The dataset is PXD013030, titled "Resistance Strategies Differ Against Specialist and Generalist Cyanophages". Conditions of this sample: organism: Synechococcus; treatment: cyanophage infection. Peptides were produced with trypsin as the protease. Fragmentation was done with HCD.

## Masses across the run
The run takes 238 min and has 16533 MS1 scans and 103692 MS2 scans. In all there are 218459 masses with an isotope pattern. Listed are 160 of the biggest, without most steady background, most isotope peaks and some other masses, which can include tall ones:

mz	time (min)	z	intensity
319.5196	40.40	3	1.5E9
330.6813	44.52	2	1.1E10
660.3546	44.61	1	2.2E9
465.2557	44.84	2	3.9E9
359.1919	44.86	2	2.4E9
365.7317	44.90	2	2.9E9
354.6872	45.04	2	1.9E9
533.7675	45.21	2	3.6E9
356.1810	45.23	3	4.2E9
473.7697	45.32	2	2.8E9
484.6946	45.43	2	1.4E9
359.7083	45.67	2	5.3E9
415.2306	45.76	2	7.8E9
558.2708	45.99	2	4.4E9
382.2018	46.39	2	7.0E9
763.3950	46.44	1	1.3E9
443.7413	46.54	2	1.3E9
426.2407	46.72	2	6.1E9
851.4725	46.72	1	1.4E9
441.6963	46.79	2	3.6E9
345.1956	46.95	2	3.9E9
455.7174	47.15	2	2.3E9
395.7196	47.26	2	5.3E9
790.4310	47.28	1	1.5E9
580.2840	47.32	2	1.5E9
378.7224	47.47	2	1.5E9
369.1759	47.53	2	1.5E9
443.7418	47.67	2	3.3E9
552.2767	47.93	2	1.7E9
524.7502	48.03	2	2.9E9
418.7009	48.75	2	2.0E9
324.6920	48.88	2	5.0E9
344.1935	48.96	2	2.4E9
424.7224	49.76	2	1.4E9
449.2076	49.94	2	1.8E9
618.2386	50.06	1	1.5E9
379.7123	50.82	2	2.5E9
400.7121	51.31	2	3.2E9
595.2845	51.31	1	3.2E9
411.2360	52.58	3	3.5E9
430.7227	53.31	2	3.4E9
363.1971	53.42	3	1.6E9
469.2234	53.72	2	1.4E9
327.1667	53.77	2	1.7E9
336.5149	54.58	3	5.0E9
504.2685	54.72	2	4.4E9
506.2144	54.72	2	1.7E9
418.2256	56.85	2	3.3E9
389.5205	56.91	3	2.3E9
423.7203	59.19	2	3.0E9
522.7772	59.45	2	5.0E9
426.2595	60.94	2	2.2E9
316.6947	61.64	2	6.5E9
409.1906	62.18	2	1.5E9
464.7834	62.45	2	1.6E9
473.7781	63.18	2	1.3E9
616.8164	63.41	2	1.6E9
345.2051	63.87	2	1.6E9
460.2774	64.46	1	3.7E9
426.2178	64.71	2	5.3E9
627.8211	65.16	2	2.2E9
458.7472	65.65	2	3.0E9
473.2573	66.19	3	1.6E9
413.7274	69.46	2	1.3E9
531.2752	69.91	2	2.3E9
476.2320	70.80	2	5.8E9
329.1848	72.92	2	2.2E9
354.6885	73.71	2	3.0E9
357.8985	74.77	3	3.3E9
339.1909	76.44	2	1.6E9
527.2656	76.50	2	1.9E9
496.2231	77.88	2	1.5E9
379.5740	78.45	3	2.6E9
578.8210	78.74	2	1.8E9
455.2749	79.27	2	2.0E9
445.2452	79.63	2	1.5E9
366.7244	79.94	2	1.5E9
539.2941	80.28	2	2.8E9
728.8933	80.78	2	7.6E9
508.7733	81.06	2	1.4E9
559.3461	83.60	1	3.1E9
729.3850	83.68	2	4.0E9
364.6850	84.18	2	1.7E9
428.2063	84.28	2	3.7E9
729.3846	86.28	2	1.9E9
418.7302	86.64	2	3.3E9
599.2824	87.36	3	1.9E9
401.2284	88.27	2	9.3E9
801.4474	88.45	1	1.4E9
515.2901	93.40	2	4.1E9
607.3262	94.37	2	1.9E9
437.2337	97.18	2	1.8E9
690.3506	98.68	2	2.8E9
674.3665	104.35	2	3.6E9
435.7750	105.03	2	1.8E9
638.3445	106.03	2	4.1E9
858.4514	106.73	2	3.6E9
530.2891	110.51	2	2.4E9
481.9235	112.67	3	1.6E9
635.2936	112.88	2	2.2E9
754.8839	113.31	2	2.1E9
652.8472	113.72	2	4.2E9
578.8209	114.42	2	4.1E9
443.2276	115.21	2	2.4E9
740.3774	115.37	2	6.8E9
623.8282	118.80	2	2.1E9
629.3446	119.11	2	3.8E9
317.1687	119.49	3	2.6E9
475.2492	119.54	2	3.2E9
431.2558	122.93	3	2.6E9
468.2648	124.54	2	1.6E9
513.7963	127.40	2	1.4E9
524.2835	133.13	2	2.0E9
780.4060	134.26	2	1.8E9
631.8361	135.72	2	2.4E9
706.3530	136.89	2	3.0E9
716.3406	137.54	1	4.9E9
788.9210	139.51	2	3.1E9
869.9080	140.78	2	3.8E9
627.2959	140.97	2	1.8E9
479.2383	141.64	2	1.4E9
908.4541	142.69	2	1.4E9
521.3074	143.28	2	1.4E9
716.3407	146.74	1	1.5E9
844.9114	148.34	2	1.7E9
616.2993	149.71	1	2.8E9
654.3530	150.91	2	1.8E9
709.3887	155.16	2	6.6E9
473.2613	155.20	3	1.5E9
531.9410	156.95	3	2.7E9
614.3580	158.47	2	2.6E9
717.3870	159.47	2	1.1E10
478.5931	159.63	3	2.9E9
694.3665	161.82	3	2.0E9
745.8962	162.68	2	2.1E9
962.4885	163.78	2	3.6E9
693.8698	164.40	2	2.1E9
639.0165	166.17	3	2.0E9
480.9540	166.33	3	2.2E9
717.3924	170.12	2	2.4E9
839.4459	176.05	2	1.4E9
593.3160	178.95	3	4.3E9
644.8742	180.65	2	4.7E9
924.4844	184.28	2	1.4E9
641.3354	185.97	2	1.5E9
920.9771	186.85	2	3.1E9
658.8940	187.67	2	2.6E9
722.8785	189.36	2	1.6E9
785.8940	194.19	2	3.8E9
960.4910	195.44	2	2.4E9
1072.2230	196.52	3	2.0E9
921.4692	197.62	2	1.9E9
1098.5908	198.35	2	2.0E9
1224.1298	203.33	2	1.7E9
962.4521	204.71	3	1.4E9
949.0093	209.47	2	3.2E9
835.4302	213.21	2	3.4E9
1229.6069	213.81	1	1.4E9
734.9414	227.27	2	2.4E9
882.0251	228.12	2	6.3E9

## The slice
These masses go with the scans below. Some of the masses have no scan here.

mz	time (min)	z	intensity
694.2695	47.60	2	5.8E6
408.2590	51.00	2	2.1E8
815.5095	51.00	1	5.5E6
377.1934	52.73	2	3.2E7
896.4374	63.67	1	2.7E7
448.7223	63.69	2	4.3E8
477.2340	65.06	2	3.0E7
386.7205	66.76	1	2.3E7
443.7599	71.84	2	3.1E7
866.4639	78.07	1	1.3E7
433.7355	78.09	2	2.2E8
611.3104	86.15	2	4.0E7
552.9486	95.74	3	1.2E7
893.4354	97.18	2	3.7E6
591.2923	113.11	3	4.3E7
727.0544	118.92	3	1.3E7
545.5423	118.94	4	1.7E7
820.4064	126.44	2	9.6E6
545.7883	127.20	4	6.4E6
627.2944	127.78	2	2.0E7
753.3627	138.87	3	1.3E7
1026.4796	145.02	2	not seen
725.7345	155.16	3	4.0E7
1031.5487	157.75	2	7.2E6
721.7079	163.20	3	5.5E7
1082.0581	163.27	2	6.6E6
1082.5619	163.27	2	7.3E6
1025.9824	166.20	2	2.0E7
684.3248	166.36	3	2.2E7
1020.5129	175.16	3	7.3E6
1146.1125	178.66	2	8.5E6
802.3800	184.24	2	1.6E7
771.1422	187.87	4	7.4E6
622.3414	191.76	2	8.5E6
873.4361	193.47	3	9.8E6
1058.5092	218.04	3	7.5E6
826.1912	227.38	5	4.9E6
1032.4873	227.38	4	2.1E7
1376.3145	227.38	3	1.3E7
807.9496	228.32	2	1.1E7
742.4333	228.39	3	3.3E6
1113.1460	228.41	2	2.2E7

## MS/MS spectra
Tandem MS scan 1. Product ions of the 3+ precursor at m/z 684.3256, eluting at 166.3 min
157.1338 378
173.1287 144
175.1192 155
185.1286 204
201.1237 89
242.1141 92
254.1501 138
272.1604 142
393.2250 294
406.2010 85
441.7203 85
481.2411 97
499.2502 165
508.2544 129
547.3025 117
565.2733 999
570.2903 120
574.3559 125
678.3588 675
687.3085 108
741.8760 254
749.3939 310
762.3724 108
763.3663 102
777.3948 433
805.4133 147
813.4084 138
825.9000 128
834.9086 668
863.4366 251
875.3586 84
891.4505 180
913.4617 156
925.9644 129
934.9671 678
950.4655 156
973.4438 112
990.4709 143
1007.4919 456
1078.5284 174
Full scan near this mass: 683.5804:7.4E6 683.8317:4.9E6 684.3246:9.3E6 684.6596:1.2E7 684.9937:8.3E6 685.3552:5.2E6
Plausible peptides:
* GPSSAVATAC(cam)AAGSNAIGDAFR (confident)
Peak identities: internal AI-28 157.1338, y1 175.1192, internal AI 185.1286, b3 242.1141, internal VAT-18 254.1501, internal VAT 272.1604, y3 393.2250, b6-18 481.2411, b6 499.2502, y4 508.2544, y5 565.2733, b7 570.2903, y6 678.3588, y7 749.3939, y8 863.4366, y9 950.4655, b11 973.4438, y10-17 990.4709, y10 1007.4919, y11 1078.5284

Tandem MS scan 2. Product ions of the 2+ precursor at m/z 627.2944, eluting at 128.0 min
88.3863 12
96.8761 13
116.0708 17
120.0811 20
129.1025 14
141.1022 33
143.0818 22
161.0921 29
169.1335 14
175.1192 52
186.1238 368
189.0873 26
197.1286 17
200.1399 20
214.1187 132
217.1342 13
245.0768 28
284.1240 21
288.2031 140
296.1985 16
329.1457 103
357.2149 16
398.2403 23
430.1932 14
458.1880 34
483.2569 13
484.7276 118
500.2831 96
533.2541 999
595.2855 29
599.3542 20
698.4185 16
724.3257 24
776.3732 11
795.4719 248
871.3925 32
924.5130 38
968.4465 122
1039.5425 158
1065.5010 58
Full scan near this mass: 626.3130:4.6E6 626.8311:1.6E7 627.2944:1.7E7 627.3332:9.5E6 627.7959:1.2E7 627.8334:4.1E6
Plausible peptides:
* STPPFEGFSER (confident)
Peak identities: imm(F) 120.0811, a2 161.0921, y1 175.1192, b2 189.0873, y8^2 484.7276, y9^2 533.2541, y5 595.2855, y6 724.3257, y7 871.3925, y8 968.4465, y9 1065.5010

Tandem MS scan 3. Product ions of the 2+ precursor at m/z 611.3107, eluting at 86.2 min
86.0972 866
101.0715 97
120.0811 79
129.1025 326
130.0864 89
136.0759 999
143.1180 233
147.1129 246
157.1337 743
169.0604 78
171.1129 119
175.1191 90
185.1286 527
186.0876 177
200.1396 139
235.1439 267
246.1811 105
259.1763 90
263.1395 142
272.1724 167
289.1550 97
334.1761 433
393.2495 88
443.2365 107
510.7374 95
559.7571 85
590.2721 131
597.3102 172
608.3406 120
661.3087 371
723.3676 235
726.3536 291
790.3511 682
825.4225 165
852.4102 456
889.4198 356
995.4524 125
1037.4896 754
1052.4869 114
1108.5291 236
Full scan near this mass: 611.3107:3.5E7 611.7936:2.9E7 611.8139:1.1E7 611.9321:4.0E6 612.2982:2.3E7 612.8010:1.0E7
Plausible peptides:
* LAGQEDNTFVK (confident)
Peak identities: imm(L/I) 86.0972, imm(Q) 101.0715, imm(F) 120.0811, y1-18 129.1025, y1-17 130.0864, y1 147.1129, a2 157.1337, b2 185.1286, internal GQ 186.0876, y2 246.1811, y3 393.2495, y9-17^2 510.7374, y5 608.3406, y6 723.3676, y7 852.4102, y9 1037.4896, y10 1108.5291
Further peaks fit a co-eluting peptide: GLYVEAM(ox)GNPR, 2+, precursor 611.80. Ions: b2 171.1129, y1 175.1191, y2 272.1724, b3 334.1761, y4 443.2365, y5 590.2721, y6 661.3087, y7 790.3511, y8 889.4198, y9 1052.4869

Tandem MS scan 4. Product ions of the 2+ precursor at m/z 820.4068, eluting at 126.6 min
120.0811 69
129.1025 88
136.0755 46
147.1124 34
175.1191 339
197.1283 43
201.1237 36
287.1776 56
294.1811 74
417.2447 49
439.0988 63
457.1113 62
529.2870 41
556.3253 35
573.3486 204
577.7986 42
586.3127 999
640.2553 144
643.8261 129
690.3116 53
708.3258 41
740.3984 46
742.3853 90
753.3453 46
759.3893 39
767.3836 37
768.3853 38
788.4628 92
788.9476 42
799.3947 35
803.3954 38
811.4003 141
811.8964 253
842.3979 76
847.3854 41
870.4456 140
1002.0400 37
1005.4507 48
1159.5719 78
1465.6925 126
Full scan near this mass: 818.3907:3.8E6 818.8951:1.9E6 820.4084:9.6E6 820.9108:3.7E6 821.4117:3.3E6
Plausible peptides:
* (pyro)-QLEDNGIQADRLER (confident)
Peak identities: y1 175.1191, a2 197.1283, y3 417.2447, y9^2 529.2870, y4-17 556.3253, y4 573.3486, y10-17^2 577.7986, y10^2 586.3127, b6 640.2553, y11^2 643.8261, y6-17 742.3853, b7 753.3453, p-18^2 811.4003, p-17^2 811.8964, y7-17 870.4456, b13 1465.6925

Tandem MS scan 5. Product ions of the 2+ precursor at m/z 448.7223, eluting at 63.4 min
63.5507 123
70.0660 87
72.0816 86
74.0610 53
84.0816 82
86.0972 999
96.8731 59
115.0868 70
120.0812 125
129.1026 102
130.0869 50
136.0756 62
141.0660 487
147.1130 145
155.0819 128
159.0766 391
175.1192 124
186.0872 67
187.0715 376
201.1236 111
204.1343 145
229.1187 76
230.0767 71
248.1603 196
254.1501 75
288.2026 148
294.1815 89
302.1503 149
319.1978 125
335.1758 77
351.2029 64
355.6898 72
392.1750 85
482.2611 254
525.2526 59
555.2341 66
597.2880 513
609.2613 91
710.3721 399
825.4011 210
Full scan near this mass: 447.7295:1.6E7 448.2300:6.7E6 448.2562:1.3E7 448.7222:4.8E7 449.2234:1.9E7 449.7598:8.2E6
Plausible peptides:
* ADIDYATK (confident)
Peak identities: imm(T) 74.0610, imm(K-17) 84.0816, imm(L/I) 86.0972, y1-18 129.1026, y1-17 130.0869, imm(Y) 136.0756, y1 147.1130, a2 159.0766, b2 187.0715, internal DI-28 201.1236, internal DI 229.1187, y2 248.1603, y3 319.1978, y6^2 355.6898, y4 482.2611, y5 597.2880, y6 710.3721, y7 825.4011

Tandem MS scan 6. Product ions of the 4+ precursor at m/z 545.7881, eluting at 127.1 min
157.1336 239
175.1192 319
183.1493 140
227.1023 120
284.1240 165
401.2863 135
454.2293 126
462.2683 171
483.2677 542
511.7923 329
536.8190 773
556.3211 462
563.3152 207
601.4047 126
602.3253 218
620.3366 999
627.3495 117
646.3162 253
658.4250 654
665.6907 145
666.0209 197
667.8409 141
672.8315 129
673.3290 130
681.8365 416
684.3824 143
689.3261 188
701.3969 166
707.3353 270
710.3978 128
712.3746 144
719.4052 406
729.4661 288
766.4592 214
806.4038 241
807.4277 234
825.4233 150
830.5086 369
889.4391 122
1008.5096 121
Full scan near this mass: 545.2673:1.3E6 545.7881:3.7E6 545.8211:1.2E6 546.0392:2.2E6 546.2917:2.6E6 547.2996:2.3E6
Plausible peptides:
* N(deam)ANHKLDTLPEGAVVGTSSLR (tentative)
* NAN(deam)HKLDTLPEGAVVGTSSLR (tentative)
Peak identities for the first candidate: y1 175.1192, internal PEG 284.1240, internal PEGAV 454.2293, y4 462.2683, y5 563.3152, y6-18 602.3253, y6 620.3366, y18^3 627.3495, b12^2 646.3162, b13-18^2 672.8315, b13-17^2 673.3290, b13^2 681.8365, y7-18 701.3969, y7 719.4052, b9 1008.5096

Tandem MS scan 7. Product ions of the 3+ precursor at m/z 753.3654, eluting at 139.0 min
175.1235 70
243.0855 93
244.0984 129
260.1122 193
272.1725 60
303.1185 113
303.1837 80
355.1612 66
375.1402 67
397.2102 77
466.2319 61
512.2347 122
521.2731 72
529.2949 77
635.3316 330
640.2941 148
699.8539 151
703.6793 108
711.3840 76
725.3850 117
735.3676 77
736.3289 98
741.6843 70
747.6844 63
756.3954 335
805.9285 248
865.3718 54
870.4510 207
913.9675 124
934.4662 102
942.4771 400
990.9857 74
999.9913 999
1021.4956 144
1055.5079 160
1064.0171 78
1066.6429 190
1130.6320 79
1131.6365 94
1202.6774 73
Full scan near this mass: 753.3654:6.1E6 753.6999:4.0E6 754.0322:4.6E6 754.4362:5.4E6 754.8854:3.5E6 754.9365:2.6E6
Plausible peptides:
* MQDGSEVLEPDENRLLEQR (confident)
Peak identities: y8^2 529.2949, y10^2 635.3316, y11^2 699.8539, p-17^3 747.6844, y12^2 756.3954, y13^2 805.9285, y14^2 870.4510, y15^2 913.9675, y16^2 942.4771, y17-18^2 990.9857, y17^2 999.9913, y18-17^2 1055.5079, y18^2 1064.0171

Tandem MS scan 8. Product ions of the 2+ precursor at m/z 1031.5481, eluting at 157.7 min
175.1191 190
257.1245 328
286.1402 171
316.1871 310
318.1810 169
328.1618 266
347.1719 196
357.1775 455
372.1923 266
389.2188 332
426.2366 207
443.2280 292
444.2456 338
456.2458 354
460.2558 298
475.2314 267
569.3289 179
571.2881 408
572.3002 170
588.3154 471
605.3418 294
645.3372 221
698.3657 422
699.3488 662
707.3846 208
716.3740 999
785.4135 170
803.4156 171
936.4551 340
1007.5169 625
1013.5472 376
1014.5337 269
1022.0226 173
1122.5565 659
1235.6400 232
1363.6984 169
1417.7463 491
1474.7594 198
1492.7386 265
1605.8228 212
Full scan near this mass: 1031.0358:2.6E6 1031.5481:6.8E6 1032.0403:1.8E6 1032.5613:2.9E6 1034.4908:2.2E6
Plausible peptides:
* VADAVIEQLN(deam)GKDFGGSALR picked at isotope +1 (fairly confident)
Peak identities: y1 175.1191, b3 286.1402, b4 357.1775, b5 456.2458, b6 569.3289, b7 698.3657, y7 707.3846, y15^2 803.4156, p-18^2 1022.0226, y11 1122.5565, y12 1235.6400, y13 1363.6984, y14 1492.7386, y15 1605.8228

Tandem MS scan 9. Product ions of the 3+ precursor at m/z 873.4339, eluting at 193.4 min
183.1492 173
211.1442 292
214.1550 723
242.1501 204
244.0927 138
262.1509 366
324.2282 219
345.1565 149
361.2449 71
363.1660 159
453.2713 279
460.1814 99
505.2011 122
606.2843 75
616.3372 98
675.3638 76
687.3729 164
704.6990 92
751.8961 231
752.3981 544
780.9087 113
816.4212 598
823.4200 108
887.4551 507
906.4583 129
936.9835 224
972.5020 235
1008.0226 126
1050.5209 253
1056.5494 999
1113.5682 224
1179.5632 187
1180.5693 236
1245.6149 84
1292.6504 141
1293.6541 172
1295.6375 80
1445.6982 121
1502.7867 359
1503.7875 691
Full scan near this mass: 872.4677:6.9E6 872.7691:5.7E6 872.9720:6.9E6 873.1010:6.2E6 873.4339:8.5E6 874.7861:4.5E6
Plausible peptides:
* ADGFNPAAVQAMINRGDAAAAAGDLTK picked at isotope +2 (fairly confident)
Peak identities: internal AAV 242.1501, b3 244.0927, y3 361.2449, b5 505.2011, y7 675.3638, y17^2 823.4200, y18^2 887.4551, y19^2 936.9835, y20^2 972.5020, y21^2 1008.0226, y22^2 1056.5494, y23^2 1113.5682

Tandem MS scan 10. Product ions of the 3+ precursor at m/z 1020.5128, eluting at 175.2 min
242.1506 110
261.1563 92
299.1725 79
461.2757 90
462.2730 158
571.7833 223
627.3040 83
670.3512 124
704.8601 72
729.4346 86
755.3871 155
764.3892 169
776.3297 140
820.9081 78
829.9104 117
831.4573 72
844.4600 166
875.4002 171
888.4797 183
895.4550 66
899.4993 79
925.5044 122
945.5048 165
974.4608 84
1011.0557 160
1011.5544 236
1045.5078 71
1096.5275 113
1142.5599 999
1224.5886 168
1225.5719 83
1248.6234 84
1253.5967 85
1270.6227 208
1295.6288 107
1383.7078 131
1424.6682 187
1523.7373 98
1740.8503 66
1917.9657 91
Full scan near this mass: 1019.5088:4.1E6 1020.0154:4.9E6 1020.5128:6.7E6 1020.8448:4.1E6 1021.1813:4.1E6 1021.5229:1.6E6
Plausible peptides:
* KGIYPAVDPLDSTSTMLQPAVVGDEHYR (fairly confident)
Peak identities: internal LQ 242.1506, b4 462.2730, y10^2 571.7833, y11-17^2 627.3040, b13-18^2 670.3512, b7 729.4346, b15-18^2 764.3892, y6 776.3297, b16-18^2 829.9104, b8 844.4600, y7 875.4002, b17^2 895.4550, y8 974.4608, y9 1045.5078, y10 1142.5599, y11-17 1253.5967, y11 1270.6227, y12 1383.7078, b18 1917.9657

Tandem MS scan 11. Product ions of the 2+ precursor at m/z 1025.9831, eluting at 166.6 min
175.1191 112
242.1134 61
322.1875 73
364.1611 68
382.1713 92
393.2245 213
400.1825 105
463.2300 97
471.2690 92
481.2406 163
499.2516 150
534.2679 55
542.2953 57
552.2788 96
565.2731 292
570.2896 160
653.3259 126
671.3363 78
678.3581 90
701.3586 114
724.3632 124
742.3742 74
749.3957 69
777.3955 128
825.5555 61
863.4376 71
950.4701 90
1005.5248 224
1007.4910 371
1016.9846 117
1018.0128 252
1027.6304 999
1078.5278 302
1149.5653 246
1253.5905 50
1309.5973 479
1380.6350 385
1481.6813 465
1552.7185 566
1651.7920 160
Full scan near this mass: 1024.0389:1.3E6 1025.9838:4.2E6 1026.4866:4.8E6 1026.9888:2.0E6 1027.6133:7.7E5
Same neutral mass as scan 1, at another charge and at about the same time. Recurring here: that scan's y3, y5, y6, y7, y8, y9, y10 and y11.
Plausible peptides:
* GPSSAVATAC(cam)AAGSNAIGDAFR (confident)
Peak identities: y1 175.1191, b3 242.1134, y2 322.1875, b5-18 382.1713, y3 393.2245, b5 400.1825, b6-18 481.2406, b6 499.2516, a7 542.2953, b7-18 552.2788, y5 565.2731, b7 570.2896, b8-18 653.3259, b8 671.3363, y6 678.3581, b9-18 724.3632, b9 742.3742, y7 749.3957, y8 863.4376, y9 950.4701, y10 1007.4910, p-18^2 1016.9846, y11 1078.5278, y12 1149.5653, y13 1309.5973, y14 1380.6350, y15 1481.6813, y16 1552.7185, y17 1651.7920

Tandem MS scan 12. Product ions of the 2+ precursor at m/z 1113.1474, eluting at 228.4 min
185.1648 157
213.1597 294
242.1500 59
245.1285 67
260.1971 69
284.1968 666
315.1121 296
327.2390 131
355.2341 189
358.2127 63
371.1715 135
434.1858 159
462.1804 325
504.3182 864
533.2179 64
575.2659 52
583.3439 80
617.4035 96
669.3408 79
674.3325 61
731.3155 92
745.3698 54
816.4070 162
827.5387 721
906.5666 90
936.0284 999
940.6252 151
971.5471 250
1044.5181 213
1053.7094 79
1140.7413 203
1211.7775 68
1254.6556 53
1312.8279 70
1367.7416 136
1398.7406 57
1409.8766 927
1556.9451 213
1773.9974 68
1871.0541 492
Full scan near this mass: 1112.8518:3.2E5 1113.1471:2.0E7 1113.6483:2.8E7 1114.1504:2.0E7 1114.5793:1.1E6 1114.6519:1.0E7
Plausible peptides:
* LVAAPGC(cam)FPTASLLPLLPFLK (confident)
Peak identities: a2 185.1648, b2 213.1597, internal VAA 242.1500, internal FP 245.1285, y2 260.1971, b3 284.1968, internal PGC(cam) 315.1121, a4 327.2390, b4 355.2341, internal LPF 358.2127, internal PGC(cam)F 462.1804, y4 504.3182, internal PTASLL 583.3439, y5 617.4035, b7 669.3408, b8 816.4070, y7 827.5387, y17^2 936.0284, y8 940.6252, y18^2 971.5471, y9 1053.7094, y10 1140.7413, y11 1211.7775, y12 1312.8279, b14 1398.7406, y13 1409.8766, y14 1556.9451, y16 1773.9974, y17 1871.0541

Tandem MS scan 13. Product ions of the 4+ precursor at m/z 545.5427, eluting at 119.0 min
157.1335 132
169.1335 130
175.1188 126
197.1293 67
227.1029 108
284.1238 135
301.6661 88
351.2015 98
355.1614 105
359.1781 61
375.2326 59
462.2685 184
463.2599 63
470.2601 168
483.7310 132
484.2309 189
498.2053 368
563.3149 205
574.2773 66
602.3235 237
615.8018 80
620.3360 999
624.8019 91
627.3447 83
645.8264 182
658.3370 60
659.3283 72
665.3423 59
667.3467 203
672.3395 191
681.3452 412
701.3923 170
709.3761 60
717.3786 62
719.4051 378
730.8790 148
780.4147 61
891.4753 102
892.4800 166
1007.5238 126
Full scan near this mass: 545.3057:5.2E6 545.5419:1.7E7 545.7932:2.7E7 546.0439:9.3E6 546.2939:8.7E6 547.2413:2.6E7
Plausible peptides:
* NANHKLDTLPEGAVVGTSSLR (confident)
Peak identities: y1 175.1188, internal PE 227.1029, internal PEG 284.1238, y6-18^2 301.6661, y7-18^2 351.2015, internal PEGA 355.1614, y3 375.2326, y4 462.2685, y5 563.3149, y6-18 602.3235, y6 620.3360, y18^3 627.3447, b12^2 645.8264, b13-18^2 672.3395, b13^2 681.3452, y7-18 701.3923, y7 719.4051, b14^2 730.8790, b15^2 780.4147, b9 1007.5238

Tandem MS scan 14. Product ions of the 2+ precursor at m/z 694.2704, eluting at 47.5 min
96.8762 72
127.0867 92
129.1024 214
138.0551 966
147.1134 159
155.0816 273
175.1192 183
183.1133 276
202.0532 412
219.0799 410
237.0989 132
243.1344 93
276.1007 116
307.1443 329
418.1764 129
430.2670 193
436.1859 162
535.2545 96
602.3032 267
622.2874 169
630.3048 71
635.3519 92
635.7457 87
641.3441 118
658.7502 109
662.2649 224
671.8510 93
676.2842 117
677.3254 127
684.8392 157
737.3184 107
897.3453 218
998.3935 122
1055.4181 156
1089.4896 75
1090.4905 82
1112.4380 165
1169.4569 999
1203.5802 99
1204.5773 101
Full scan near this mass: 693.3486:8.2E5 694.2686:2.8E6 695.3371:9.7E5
Plausible peptides:
* AM(ox)GGGTC(cam)DSVEC(cam)K (confident)
Peak identities: y1-18 129.1024, y1 147.1134, b2-64 155.0816, b2 219.0799, b3 276.1007, y2 307.1443, y3-18 418.1764, y3 436.1859, y4 535.2545, y5 622.2874, y12^2 658.7502, p-64^2 662.2649, y6 737.3184, y7 897.3453, y8 998.3935, y9 1055.4181, y10 1112.4380, y11 1169.4569

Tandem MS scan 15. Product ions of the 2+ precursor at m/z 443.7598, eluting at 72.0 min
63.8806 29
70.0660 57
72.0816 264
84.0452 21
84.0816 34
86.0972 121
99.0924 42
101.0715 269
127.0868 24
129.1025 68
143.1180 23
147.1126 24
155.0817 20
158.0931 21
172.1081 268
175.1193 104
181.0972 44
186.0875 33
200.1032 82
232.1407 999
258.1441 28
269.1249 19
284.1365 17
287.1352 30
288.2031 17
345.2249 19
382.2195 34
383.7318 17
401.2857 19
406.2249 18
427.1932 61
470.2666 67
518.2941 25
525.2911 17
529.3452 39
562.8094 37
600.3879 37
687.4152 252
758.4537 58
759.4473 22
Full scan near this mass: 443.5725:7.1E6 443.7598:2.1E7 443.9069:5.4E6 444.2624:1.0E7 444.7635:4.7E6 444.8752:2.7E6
Plausible peptides:
* (cam)-AASAQLLR (fairly confident)
Peak identities: imm(Q-17) 84.0452, imm(L/I) 86.0972, a1 101.0715, y1-17 158.0931, a2 172.1081, y1 175.1193, b2 200.1032, b3-18 269.1249, b3 287.1352, y2 288.2031, y3 401.2857, y4 529.3452, y5 600.3879, y6 687.4152, y7 758.4537

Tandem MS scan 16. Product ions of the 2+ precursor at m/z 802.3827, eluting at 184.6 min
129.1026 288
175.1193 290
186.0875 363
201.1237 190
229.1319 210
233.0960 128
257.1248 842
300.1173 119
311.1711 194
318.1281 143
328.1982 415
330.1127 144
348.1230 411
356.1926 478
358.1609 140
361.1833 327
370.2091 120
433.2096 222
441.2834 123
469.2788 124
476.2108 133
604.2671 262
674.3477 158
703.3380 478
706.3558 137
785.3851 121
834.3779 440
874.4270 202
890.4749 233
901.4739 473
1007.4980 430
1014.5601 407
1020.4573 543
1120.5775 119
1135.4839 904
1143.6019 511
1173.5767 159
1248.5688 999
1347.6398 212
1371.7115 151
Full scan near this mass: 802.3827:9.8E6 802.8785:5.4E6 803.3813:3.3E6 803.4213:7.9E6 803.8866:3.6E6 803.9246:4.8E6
Plausible peptides:
* GGAAVLDWMVQDGER (confident)
Peak identities: y1 175.1193, b3 186.0875, a4 229.1319, b4 257.1248, internal WM 318.1281, a5 328.1982, b5 356.1926, y3 361.1833, a6 441.2834, b6 469.2788, y4 476.2108, y5 604.2671, y6 703.3380, y7 834.3779, y8 1020.4573, y9 1135.4839, y10 1248.5688, y11 1347.6398

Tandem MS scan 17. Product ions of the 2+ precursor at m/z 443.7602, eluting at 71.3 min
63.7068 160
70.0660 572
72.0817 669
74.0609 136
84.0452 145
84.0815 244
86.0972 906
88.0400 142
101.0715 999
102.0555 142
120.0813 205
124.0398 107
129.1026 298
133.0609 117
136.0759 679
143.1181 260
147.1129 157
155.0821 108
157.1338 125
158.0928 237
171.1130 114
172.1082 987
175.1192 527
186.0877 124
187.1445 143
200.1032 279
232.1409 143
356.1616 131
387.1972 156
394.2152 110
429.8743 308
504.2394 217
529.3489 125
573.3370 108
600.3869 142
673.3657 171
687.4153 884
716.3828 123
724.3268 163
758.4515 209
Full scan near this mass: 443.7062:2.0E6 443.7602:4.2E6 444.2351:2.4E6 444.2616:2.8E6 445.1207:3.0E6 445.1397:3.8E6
The same precursor as scan 15. The peaks in common include that scan's b2, y1, y4, y5, y6 and y7.
Plausible peptides:
* (cam)-AASAQLLR (leaning)
Peak identities: imm(Q-17) 84.0452, imm(L/I) 86.0972, a1 101.0715, y1-17 158.0928, a2 172.1082, y1 175.1192, b2 200.1032, y4 529.3489, y5 600.3869, y6 687.4153, y7 758.4515

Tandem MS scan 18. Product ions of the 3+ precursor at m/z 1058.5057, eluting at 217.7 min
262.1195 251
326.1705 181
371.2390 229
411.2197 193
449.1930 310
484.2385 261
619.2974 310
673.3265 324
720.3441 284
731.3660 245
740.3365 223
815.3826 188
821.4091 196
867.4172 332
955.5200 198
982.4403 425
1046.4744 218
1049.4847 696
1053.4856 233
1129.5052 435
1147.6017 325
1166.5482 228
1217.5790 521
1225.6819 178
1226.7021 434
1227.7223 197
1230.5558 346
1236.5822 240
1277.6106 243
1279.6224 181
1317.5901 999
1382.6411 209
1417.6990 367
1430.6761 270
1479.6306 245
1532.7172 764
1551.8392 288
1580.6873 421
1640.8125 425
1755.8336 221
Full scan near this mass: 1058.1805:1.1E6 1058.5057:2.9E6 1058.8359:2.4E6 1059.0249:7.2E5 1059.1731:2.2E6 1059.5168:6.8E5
Plausible peptides:
* APLEVDDPTDLLTNVTGGSTMWMSHGDSVK (fairly confident)
Peak identities: b4 411.2197, b7 740.3365, y9 1046.4744, b10 1053.4856, b11 1166.5482, y23^2 1217.5790, b12 1279.6224, y14 1479.6306, y15 1580.6873
Further peaks fit a co-eluting peptide: RPC(cam)FAVSGSSPATVDPLLSTFDFTGIC(cam)NR, 3+, precursor 1058.18. Ions: y3 449.1930, y5 619.2974, y6 720.3441, b6 731.3660, y7 867.4172, y8 982.4403, b10 1049.4847, y9 1129.5052, y10 1230.5558, y11 1317.5901, y12 1430.6761, b15 1532.7172, y14 1640.8125, y15 1755.8336

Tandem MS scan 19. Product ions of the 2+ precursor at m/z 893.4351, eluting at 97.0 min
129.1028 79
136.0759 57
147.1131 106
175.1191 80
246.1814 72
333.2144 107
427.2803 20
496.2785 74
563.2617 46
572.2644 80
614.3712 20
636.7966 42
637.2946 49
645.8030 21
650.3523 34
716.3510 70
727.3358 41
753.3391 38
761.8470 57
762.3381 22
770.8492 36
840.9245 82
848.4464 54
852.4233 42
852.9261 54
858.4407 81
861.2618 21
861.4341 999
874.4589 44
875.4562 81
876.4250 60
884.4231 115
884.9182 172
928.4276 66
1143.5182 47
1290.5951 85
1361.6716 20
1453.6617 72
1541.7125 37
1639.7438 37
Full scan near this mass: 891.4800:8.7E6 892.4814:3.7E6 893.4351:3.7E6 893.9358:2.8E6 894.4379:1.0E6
Plausible peptides:
* RQAVM(ox)NPDNTFYSVK (confident)
Peak identities: y1-18 129.1028, imm(Y) 136.0759, y1 147.1131, y2 246.1814, y3 333.2144, y4 496.2785, b10-18^2 563.2617, b10^2 572.2644, b11-18^2 636.7966, b11-17^2 637.2946, b11^2 645.8030, b6 716.3510, b12^2 727.3358, b13-18^2 761.8470, b13-17^2 762.3381, b13^2 770.8492, y7 858.4407, p-64^2 861.4341, p-18^2 884.4231, p-17^2 884.9182, b8 928.4276, b10 1143.5182, b11 1290.5951, b12 1453.6617, b14 1639.7438

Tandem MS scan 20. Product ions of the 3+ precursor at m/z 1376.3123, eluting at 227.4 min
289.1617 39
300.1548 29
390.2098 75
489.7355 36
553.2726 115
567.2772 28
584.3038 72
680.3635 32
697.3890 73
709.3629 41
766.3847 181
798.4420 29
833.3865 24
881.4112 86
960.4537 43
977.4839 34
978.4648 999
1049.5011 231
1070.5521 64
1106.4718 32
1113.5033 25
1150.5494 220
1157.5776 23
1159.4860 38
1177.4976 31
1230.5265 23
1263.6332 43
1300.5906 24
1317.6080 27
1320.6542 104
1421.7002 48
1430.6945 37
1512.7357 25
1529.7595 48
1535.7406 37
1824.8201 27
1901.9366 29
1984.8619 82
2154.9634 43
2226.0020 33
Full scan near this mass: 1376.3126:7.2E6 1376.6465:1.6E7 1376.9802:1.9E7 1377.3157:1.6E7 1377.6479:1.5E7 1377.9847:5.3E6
Plausible peptides:
* LDAVNAITSNASC(cam)IVSDAVAGIC(cam)C(cam)ENTGLTAPN(deam)GGVYTNR (confident)
Peak identities: y2 289.1617, b3 300.1548, y3 390.2098, y9^2 489.7355, y4 553.2726, b6-17 567.2772, b6 584.3038, b7-17 680.3635, b7 697.3890, y6 709.3629, y7 766.3847, b8 798.4420, y8 881.4112, y9-18 960.4537, y9 978.4648, y10 1049.5011, b11 1070.5521, y21^2 1113.5033, y11 1150.5494, b12 1157.5776, y12 1263.6332, b13-17 1300.5906, b13 1317.6080, y13 1320.6542, y14 1421.7002, b14 1430.6945, b15-17 1512.7357, b15 1529.7595, y15 1535.7406, y17 1824.8201, b19 1901.9366, y18 1984.8619, y20 2154.9634, y21 2226.0020

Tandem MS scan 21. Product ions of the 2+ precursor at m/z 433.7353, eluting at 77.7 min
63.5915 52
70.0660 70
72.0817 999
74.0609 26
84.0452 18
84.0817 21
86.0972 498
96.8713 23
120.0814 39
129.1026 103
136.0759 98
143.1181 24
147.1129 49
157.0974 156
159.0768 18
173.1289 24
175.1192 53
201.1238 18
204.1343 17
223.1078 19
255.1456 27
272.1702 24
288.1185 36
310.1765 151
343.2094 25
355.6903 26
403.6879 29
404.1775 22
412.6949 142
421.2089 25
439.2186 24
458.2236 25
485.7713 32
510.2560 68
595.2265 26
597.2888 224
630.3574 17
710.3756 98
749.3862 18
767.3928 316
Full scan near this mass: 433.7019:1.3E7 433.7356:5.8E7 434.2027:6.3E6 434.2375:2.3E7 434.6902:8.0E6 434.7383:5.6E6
Plausible peptides:
* VGLSAEYK (confident)
Peak identities: imm(V) 72.0817, imm(E-18) 84.0452, imm(K-17) 84.0817, imm(L/I) 86.0972, a2 129.1026, imm(Y) 136.0759, y1 147.1129, b2 157.0974, internal SA 159.0768, internal LS-28 173.1289, internal LS 201.1238, internal SAE 288.1185, y2 310.1765, y6^2 355.6903, y3-18 421.2089, y3 439.2186, y4 510.2560, y5 597.2888, y6 710.3756, y7-18 749.3862, y7 767.3928

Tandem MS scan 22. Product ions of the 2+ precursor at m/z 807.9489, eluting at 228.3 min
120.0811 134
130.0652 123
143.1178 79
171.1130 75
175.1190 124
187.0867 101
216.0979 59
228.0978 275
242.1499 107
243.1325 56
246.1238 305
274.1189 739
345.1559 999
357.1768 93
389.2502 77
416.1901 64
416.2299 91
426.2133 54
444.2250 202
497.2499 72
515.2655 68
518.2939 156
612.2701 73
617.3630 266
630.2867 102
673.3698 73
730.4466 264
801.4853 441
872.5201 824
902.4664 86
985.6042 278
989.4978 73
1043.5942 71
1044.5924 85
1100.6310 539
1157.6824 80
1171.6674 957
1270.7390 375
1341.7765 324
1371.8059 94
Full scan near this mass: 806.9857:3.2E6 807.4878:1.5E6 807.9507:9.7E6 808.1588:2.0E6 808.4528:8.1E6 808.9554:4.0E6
Plausible peptides:
* SWAVADIAAIVETLR (confident)
Peak identities: internal AV-28 143.1178, internal AV 171.1130, y1 175.1190, internal AVA 242.1499, a2 246.1238, b2 274.1189, b3 345.1559, internal AVAD 357.1768, y3 389.2502, a4 416.2299, b4-18 426.2133, b4 444.2250, b5-18 497.2499, b5 515.2655, y4 518.2939, y5 617.3630, b6 630.2867, y6 730.4466, y7 801.4853, y8 872.5201, y9 985.6042, y10 1100.6310, y11 1171.6674, y12 1270.7390, y13 1341.7765

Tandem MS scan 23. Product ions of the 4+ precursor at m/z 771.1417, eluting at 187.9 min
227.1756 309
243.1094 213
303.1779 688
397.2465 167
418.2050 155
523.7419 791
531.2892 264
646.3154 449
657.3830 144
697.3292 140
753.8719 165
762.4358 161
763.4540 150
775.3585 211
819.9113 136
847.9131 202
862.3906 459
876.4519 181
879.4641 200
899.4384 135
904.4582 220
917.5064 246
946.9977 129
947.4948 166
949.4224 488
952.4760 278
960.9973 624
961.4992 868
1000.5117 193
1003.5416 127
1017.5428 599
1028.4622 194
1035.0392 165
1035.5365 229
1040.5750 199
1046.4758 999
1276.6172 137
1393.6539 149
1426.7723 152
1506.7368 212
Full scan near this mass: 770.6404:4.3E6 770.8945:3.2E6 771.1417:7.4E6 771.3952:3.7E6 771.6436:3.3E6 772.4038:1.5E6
Plausible peptides:
* LLSTIPDHVAELHPSFYLPSSEDLDQR picked at isotope +2 (confident)
Peak identities: b2 227.1756, y2 303.1779, b4-18 397.2465, y3 418.2050, y9^2 523.7419, y4 531.2892, y5 646.3154, y6 775.3585, y7 862.3906, b16^2 879.4641, y8 949.4224, b17^2 960.9973, b17^2 isotope 961.4992, b18^2 1017.5428, y9-18 1028.4622, y9 1046.4758, y22^2 1276.6172, b13 1426.7723

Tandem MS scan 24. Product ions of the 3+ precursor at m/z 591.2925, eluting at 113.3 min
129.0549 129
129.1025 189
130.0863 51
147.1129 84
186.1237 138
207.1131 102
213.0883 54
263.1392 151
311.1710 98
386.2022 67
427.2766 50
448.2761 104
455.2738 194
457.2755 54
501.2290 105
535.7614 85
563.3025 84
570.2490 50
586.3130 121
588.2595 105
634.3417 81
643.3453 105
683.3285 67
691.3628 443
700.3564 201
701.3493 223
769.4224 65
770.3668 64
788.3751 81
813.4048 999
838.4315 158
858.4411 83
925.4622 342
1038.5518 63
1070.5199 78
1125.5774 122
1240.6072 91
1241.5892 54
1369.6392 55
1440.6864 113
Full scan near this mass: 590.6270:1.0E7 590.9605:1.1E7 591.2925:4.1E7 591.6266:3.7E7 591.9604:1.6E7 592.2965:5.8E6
Plausible peptides:
* RQAVMNPDNTFYSVK picked at isotope +2 (fairly confident)
* RQAVMN(deam)PDNTFYSVK picked at isotope +1 (doubtful)
Peak identities for the first candidate: y1-18 129.1025, y1-17 130.0863, y1 147.1129, a4 427.2766, b4 455.2738, y9^2 535.7614, b5 586.3130, y5 643.3453, b6-17 683.3285, b6 700.3564, y7 858.4411, y9 1070.5199

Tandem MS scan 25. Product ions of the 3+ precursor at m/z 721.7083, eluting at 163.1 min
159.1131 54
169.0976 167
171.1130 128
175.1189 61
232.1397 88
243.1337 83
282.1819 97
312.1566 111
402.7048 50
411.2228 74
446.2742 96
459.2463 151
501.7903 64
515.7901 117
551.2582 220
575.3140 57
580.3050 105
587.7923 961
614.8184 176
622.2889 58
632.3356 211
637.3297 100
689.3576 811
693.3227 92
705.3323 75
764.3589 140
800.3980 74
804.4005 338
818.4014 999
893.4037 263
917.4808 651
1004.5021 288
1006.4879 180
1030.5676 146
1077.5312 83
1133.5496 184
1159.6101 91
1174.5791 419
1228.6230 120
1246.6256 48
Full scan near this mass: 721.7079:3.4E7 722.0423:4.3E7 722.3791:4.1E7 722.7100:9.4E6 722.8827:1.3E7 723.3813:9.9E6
Plausible peptides:
* VGADHAPGVLLESVEGGETLGR (confident)
Peak identities: internal AP 169.0976, internal LG 171.1130, y1 175.1189, y2 232.1397, internal LE 243.1337, b9^2 402.7048, y4 446.2742, b10^2 459.2463, b11^2 515.7901, b6 551.2582, y5 575.3140, b12^2 580.3050, b13-18^2 614.8184, y6 632.3356, y7 689.3576, b8 705.3323, y8-18 800.3980, b9 804.4005, y8 818.4014, b10 917.4808, y10 1004.5021, b11 1030.5676, y11 1133.5496, b12 1159.6101, b13-18 1228.6230

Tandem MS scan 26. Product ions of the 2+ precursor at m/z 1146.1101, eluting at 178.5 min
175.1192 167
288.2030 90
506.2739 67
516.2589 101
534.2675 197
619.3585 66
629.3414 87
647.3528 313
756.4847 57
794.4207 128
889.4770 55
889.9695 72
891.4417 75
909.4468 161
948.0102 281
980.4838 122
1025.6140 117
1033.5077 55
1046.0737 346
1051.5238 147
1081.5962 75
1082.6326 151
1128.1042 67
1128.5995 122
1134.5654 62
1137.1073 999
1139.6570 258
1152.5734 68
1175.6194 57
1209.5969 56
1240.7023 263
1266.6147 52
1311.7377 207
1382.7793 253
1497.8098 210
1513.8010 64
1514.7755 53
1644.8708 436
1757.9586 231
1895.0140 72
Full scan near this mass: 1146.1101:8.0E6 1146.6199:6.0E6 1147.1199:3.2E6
Plausible peptides:
* EAPVHLFDAATGGPTANQLILR (confident)
Peak identities: y1 175.1192, y2 288.2030, a5 506.2739, b5-18 516.2589, b5 534.2675, a6 619.3585, b6-18 629.3414, b6 647.3528, b7 794.4207, b8-18 891.4417, b8 909.4468, y18^2 948.0102, b9 980.4838, y9 1025.6140, b10-18 1033.5077, y20^2 1046.0737, b10 1051.5238, y21^2 1081.5962, y10 1082.6326, b11-18 1134.5654, p-18^2 1137.1073, y11 1139.6570, b11 1152.5734, b12 1209.5969, y12 1240.7023, b13 1266.6147, y13 1311.7377, y14 1382.7793, y15 1497.8098, y16 1644.8708, y17 1757.9586, y18 1895.0140

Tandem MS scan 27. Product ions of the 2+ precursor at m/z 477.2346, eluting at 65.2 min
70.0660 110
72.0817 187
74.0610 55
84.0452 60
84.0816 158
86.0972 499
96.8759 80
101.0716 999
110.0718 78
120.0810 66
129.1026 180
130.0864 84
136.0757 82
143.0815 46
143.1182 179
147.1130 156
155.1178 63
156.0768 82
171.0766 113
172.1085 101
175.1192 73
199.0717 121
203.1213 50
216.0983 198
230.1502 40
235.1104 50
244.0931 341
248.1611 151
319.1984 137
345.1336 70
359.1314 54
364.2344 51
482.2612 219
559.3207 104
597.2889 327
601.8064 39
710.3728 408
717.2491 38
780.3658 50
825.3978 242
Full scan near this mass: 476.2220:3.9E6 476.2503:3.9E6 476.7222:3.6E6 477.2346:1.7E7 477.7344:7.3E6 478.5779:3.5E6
Against scan 5, this peptide measures about 57.02 Da heavier. Shared peaks include scan 5's y1, y2, y3, y4, y5, y6 and y7. Moved by the same mass: scan 5's b2 to 244.0931.
Plausible peptides:
* (cam)-ADIDYATK (fairly confident)
Peak identities: imm(T) 74.0610, imm(K-17) 84.0816, imm(L/I) 86.0972, a1 101.0716, y1-18 129.1026, y1-17 130.0864, imm(Y) 136.0757, y1 147.1130, a2 216.0983, y2-18 230.1502, internal YA 235.1104, b2 244.0931, y2 248.1611, y3 319.1984, y4 482.2612, y5 597.2889, y6 710.3728, y7 825.3978

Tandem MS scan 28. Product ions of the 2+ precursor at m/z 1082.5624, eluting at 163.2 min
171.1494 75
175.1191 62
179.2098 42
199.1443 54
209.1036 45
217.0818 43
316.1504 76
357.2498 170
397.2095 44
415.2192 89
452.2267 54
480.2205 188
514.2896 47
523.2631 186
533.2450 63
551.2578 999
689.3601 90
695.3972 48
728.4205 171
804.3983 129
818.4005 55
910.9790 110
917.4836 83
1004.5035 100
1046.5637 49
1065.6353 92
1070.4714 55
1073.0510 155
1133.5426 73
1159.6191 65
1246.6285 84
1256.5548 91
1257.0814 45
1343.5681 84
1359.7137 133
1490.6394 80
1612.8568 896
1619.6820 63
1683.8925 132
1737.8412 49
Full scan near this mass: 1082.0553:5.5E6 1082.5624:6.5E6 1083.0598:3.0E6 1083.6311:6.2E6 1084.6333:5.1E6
Plausible peptides:
* VGADHAPGVLLESVEGGETLGR picked at isotope +1 (confident)
Peak identities: y1 175.1191, internal HA 209.1036, internal ES 217.0818, internal ESV 316.1504, a5 452.2267, b5 480.2205, a6 523.2631, b6-18 533.2450, b6 551.2578, y7 689.3601, b9 804.3983, y8 818.4005, y18^2 910.9790, b10 917.4836, y10 1004.5035, p-18^2 1073.0510, y11 1133.5426, b12 1159.6191, y13 1359.7137, y16 1612.8568, y17 1683.8925

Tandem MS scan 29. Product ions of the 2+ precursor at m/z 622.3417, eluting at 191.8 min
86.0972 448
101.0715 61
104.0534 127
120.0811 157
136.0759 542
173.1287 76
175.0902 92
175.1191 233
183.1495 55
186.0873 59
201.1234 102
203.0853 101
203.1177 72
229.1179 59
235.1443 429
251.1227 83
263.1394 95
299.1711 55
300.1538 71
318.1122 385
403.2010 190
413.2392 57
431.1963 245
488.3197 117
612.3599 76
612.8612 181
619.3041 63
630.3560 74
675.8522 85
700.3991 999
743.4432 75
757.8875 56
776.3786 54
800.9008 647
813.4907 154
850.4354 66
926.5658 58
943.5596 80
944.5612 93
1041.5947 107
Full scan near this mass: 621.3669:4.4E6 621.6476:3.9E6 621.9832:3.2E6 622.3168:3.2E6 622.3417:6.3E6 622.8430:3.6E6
Plausible peptides:
* MADLIPDLISR (confident)
Peak identities: imm(L/I) 86.0972, imm(M) 104.0534, internal IS-28 173.1287, a2 175.0902, y1 175.1191, internal IS 201.1234, b2 203.0853, internal DL 229.1179, internal ADL 300.1538, b3 318.1122, a4 403.2010, internal ADLI 413.2392, b4 431.1963, y4 488.3197, y6 700.3991, y7 813.4907, y8 926.5658, y9 1041.5947

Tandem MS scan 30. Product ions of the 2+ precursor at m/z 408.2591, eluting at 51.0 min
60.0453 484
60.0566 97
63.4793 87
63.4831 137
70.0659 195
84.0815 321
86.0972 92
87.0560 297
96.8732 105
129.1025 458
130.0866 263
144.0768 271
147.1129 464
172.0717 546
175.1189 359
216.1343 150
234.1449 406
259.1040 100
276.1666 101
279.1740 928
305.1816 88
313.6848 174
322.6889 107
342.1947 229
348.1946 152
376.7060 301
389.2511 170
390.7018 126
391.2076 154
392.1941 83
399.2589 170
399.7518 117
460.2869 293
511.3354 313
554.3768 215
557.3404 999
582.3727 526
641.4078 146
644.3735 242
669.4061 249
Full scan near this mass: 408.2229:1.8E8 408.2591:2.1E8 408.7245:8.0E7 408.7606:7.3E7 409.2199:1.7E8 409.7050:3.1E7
Plausible peptides:
* RLAGLASK (fairly confident)
Peak identities: imm(S) 60.0453, imm(K-17) 84.0815, imm(L/I) 86.0972, y1-18 129.1025, y1-17 130.0866, y1 147.1129, y2-18 216.1343, y2 234.1449, y3 305.1816, b5 511.3354, a6 554.3768, b6 582.3727, a7 641.4078, b7 669.4061

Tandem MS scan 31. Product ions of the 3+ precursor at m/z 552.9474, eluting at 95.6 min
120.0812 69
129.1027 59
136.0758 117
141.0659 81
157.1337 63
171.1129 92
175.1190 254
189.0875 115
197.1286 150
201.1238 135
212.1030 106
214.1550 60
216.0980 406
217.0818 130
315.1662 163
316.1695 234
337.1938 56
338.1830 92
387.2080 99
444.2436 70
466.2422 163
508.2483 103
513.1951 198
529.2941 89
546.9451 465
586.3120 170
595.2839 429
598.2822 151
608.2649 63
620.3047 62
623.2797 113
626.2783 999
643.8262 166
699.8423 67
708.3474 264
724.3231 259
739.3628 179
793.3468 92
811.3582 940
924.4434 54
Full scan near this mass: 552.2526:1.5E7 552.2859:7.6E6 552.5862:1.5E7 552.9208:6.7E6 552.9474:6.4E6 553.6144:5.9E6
Relative to scan 4, this peptide measures about 17.02 Da heavier. Shared peaks include scan 4's y1, y9^2, y10^2 and y11^2.
Plausible peptides:
* QLEDNGIQADRLER (fairly confident)
Peak identities: y1 175.1190, a2 214.1550, y9^2 529.2941, p-18^3 546.9451, y10^2 586.3120, y11^2 643.8262, y12^2 708.3474

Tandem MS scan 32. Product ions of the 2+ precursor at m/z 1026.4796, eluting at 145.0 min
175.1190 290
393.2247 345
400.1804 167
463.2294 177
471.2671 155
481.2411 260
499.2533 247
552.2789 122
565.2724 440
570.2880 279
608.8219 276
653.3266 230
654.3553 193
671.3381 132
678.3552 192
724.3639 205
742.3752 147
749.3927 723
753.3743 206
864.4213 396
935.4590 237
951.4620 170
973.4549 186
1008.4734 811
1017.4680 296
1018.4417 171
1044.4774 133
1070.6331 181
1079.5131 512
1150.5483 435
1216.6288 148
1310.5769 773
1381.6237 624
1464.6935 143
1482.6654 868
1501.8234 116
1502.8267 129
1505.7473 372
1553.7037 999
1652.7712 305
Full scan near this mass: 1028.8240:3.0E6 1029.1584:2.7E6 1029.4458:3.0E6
Relative to scan 1, this peptide measures about 0.99 Da heavier. Shared peaks include that scan's b6, b7, y1, y3, y5, y6 and y7. Moved by the same mass: scan 1's y8 to 864.4213, y9 to 951.4620, y10 to 1008.4734, y11 to 1079.5131.
Plausible peptides:
* GPSSAVATAC(cam)AAGSN(deam)AIGDAFR (confident)
Peak identities: y1 175.1190, y3 393.2247, b5 400.1804, b6-18 481.2411, b6 499.2533, b7-18 552.2789, y5 565.2724, b7 570.2880, b8-18 653.3266, b8 671.3381, y6 678.3552, b9-18 724.3639, b9 742.3752, y7 749.3927, y8 864.4213, y9 951.4620, y10 1008.4734, p-18^2 1017.4680, b12 1044.4774, y11 1079.5131, y12 1150.5483, y13 1310.5769, y14 1381.6237, y15 1482.6654, y16 1553.7037, y17 1652.7712

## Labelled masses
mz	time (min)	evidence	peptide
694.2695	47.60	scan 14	AM(ox)GGGTC(cam)DSVEC(cam)K
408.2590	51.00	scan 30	RLAGLASK
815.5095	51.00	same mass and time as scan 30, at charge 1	RLAGLASK
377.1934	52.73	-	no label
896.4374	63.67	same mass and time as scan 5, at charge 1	ADIDYATK
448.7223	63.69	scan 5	ADIDYATK
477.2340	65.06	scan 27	(cam)-ADIDYATK
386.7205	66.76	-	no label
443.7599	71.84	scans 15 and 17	(cam)-AASAQLLR
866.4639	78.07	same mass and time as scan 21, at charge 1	VGLSAEYK
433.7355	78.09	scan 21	VGLSAEYK
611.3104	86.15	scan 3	LAGQEDNTFVK
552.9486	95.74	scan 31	QLEDNGIQADRLER
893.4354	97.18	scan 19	RQAVM(ox)NPDNTFYSVK
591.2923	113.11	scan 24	RQAVMNPDNTFYSVK picked at isotope +2
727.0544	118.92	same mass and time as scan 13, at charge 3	NANHKLDTLPEGAVVGTSSLR
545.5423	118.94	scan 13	NANHKLDTLPEGAVVGTSSLR
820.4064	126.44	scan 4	(pyro)-QLEDNGIQADRLER
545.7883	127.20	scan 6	N(deam)ANHKLDTLPEGAVVGTSSLR (site uncertain)
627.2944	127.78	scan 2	STPPFEGFSER
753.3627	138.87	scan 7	MQDGSEVLEPDENRLLEQR
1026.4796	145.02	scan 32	GPSSAVATAC(cam)AAGSN(deam)AIGDAFR
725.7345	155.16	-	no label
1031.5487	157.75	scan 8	VADAVIEQLN(deam)GKDFGGSALR picked at isotope +1
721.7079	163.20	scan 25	VGADHAPGVLLESVEGGETLGR
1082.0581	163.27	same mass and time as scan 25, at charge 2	VGADHAPGVLLESVEGGETLGR
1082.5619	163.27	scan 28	VGADHAPGVLLESVEGGETLGR picked at isotope +1
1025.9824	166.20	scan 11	GPSSAVATAC(cam)AAGSNAIGDAFR
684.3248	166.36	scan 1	GPSSAVATAC(cam)AAGSNAIGDAFR
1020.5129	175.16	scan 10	KGIYPAVDPLDSTSTMLQPAVVGDEHYR
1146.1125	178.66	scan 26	EAPVHLFDAATGGPTANQLILR
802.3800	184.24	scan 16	GGAAVLDWMVQDGER
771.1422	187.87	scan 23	LLSTIPDHVAELHPSFYLPSSEDLDQR picked at isotope +2
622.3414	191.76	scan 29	MADLIPDLISR
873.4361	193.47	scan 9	ADGFNPAAVQAMINRGDAAAAAGDLTK picked at isotope +2
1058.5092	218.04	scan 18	APLEVDDPTDLLTNVTGGSTMWMSHGDSVK
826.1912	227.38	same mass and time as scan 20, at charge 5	LDAVNAITSNASC(cam)IVSDAVAGIC(cam)C(cam)ENTGLTAPN(deam)GGVYTNR
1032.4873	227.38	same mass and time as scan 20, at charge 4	LDAVNAITSNASC(cam)IVSDAVAGIC(cam)C(cam)ENTGLTAPN(deam)GGVYTNR
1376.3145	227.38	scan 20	LDAVNAITSNASC(cam)IVSDAVAGIC(cam)C(cam)ENTGLTAPN(deam)GGVYTNR
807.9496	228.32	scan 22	SWAVADIAAIVETLR
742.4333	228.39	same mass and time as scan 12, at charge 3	LVAAPGC(cam)FPTASLLPLLPFLK
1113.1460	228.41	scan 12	LVAAPGC(cam)FPTASLLPLLPFLK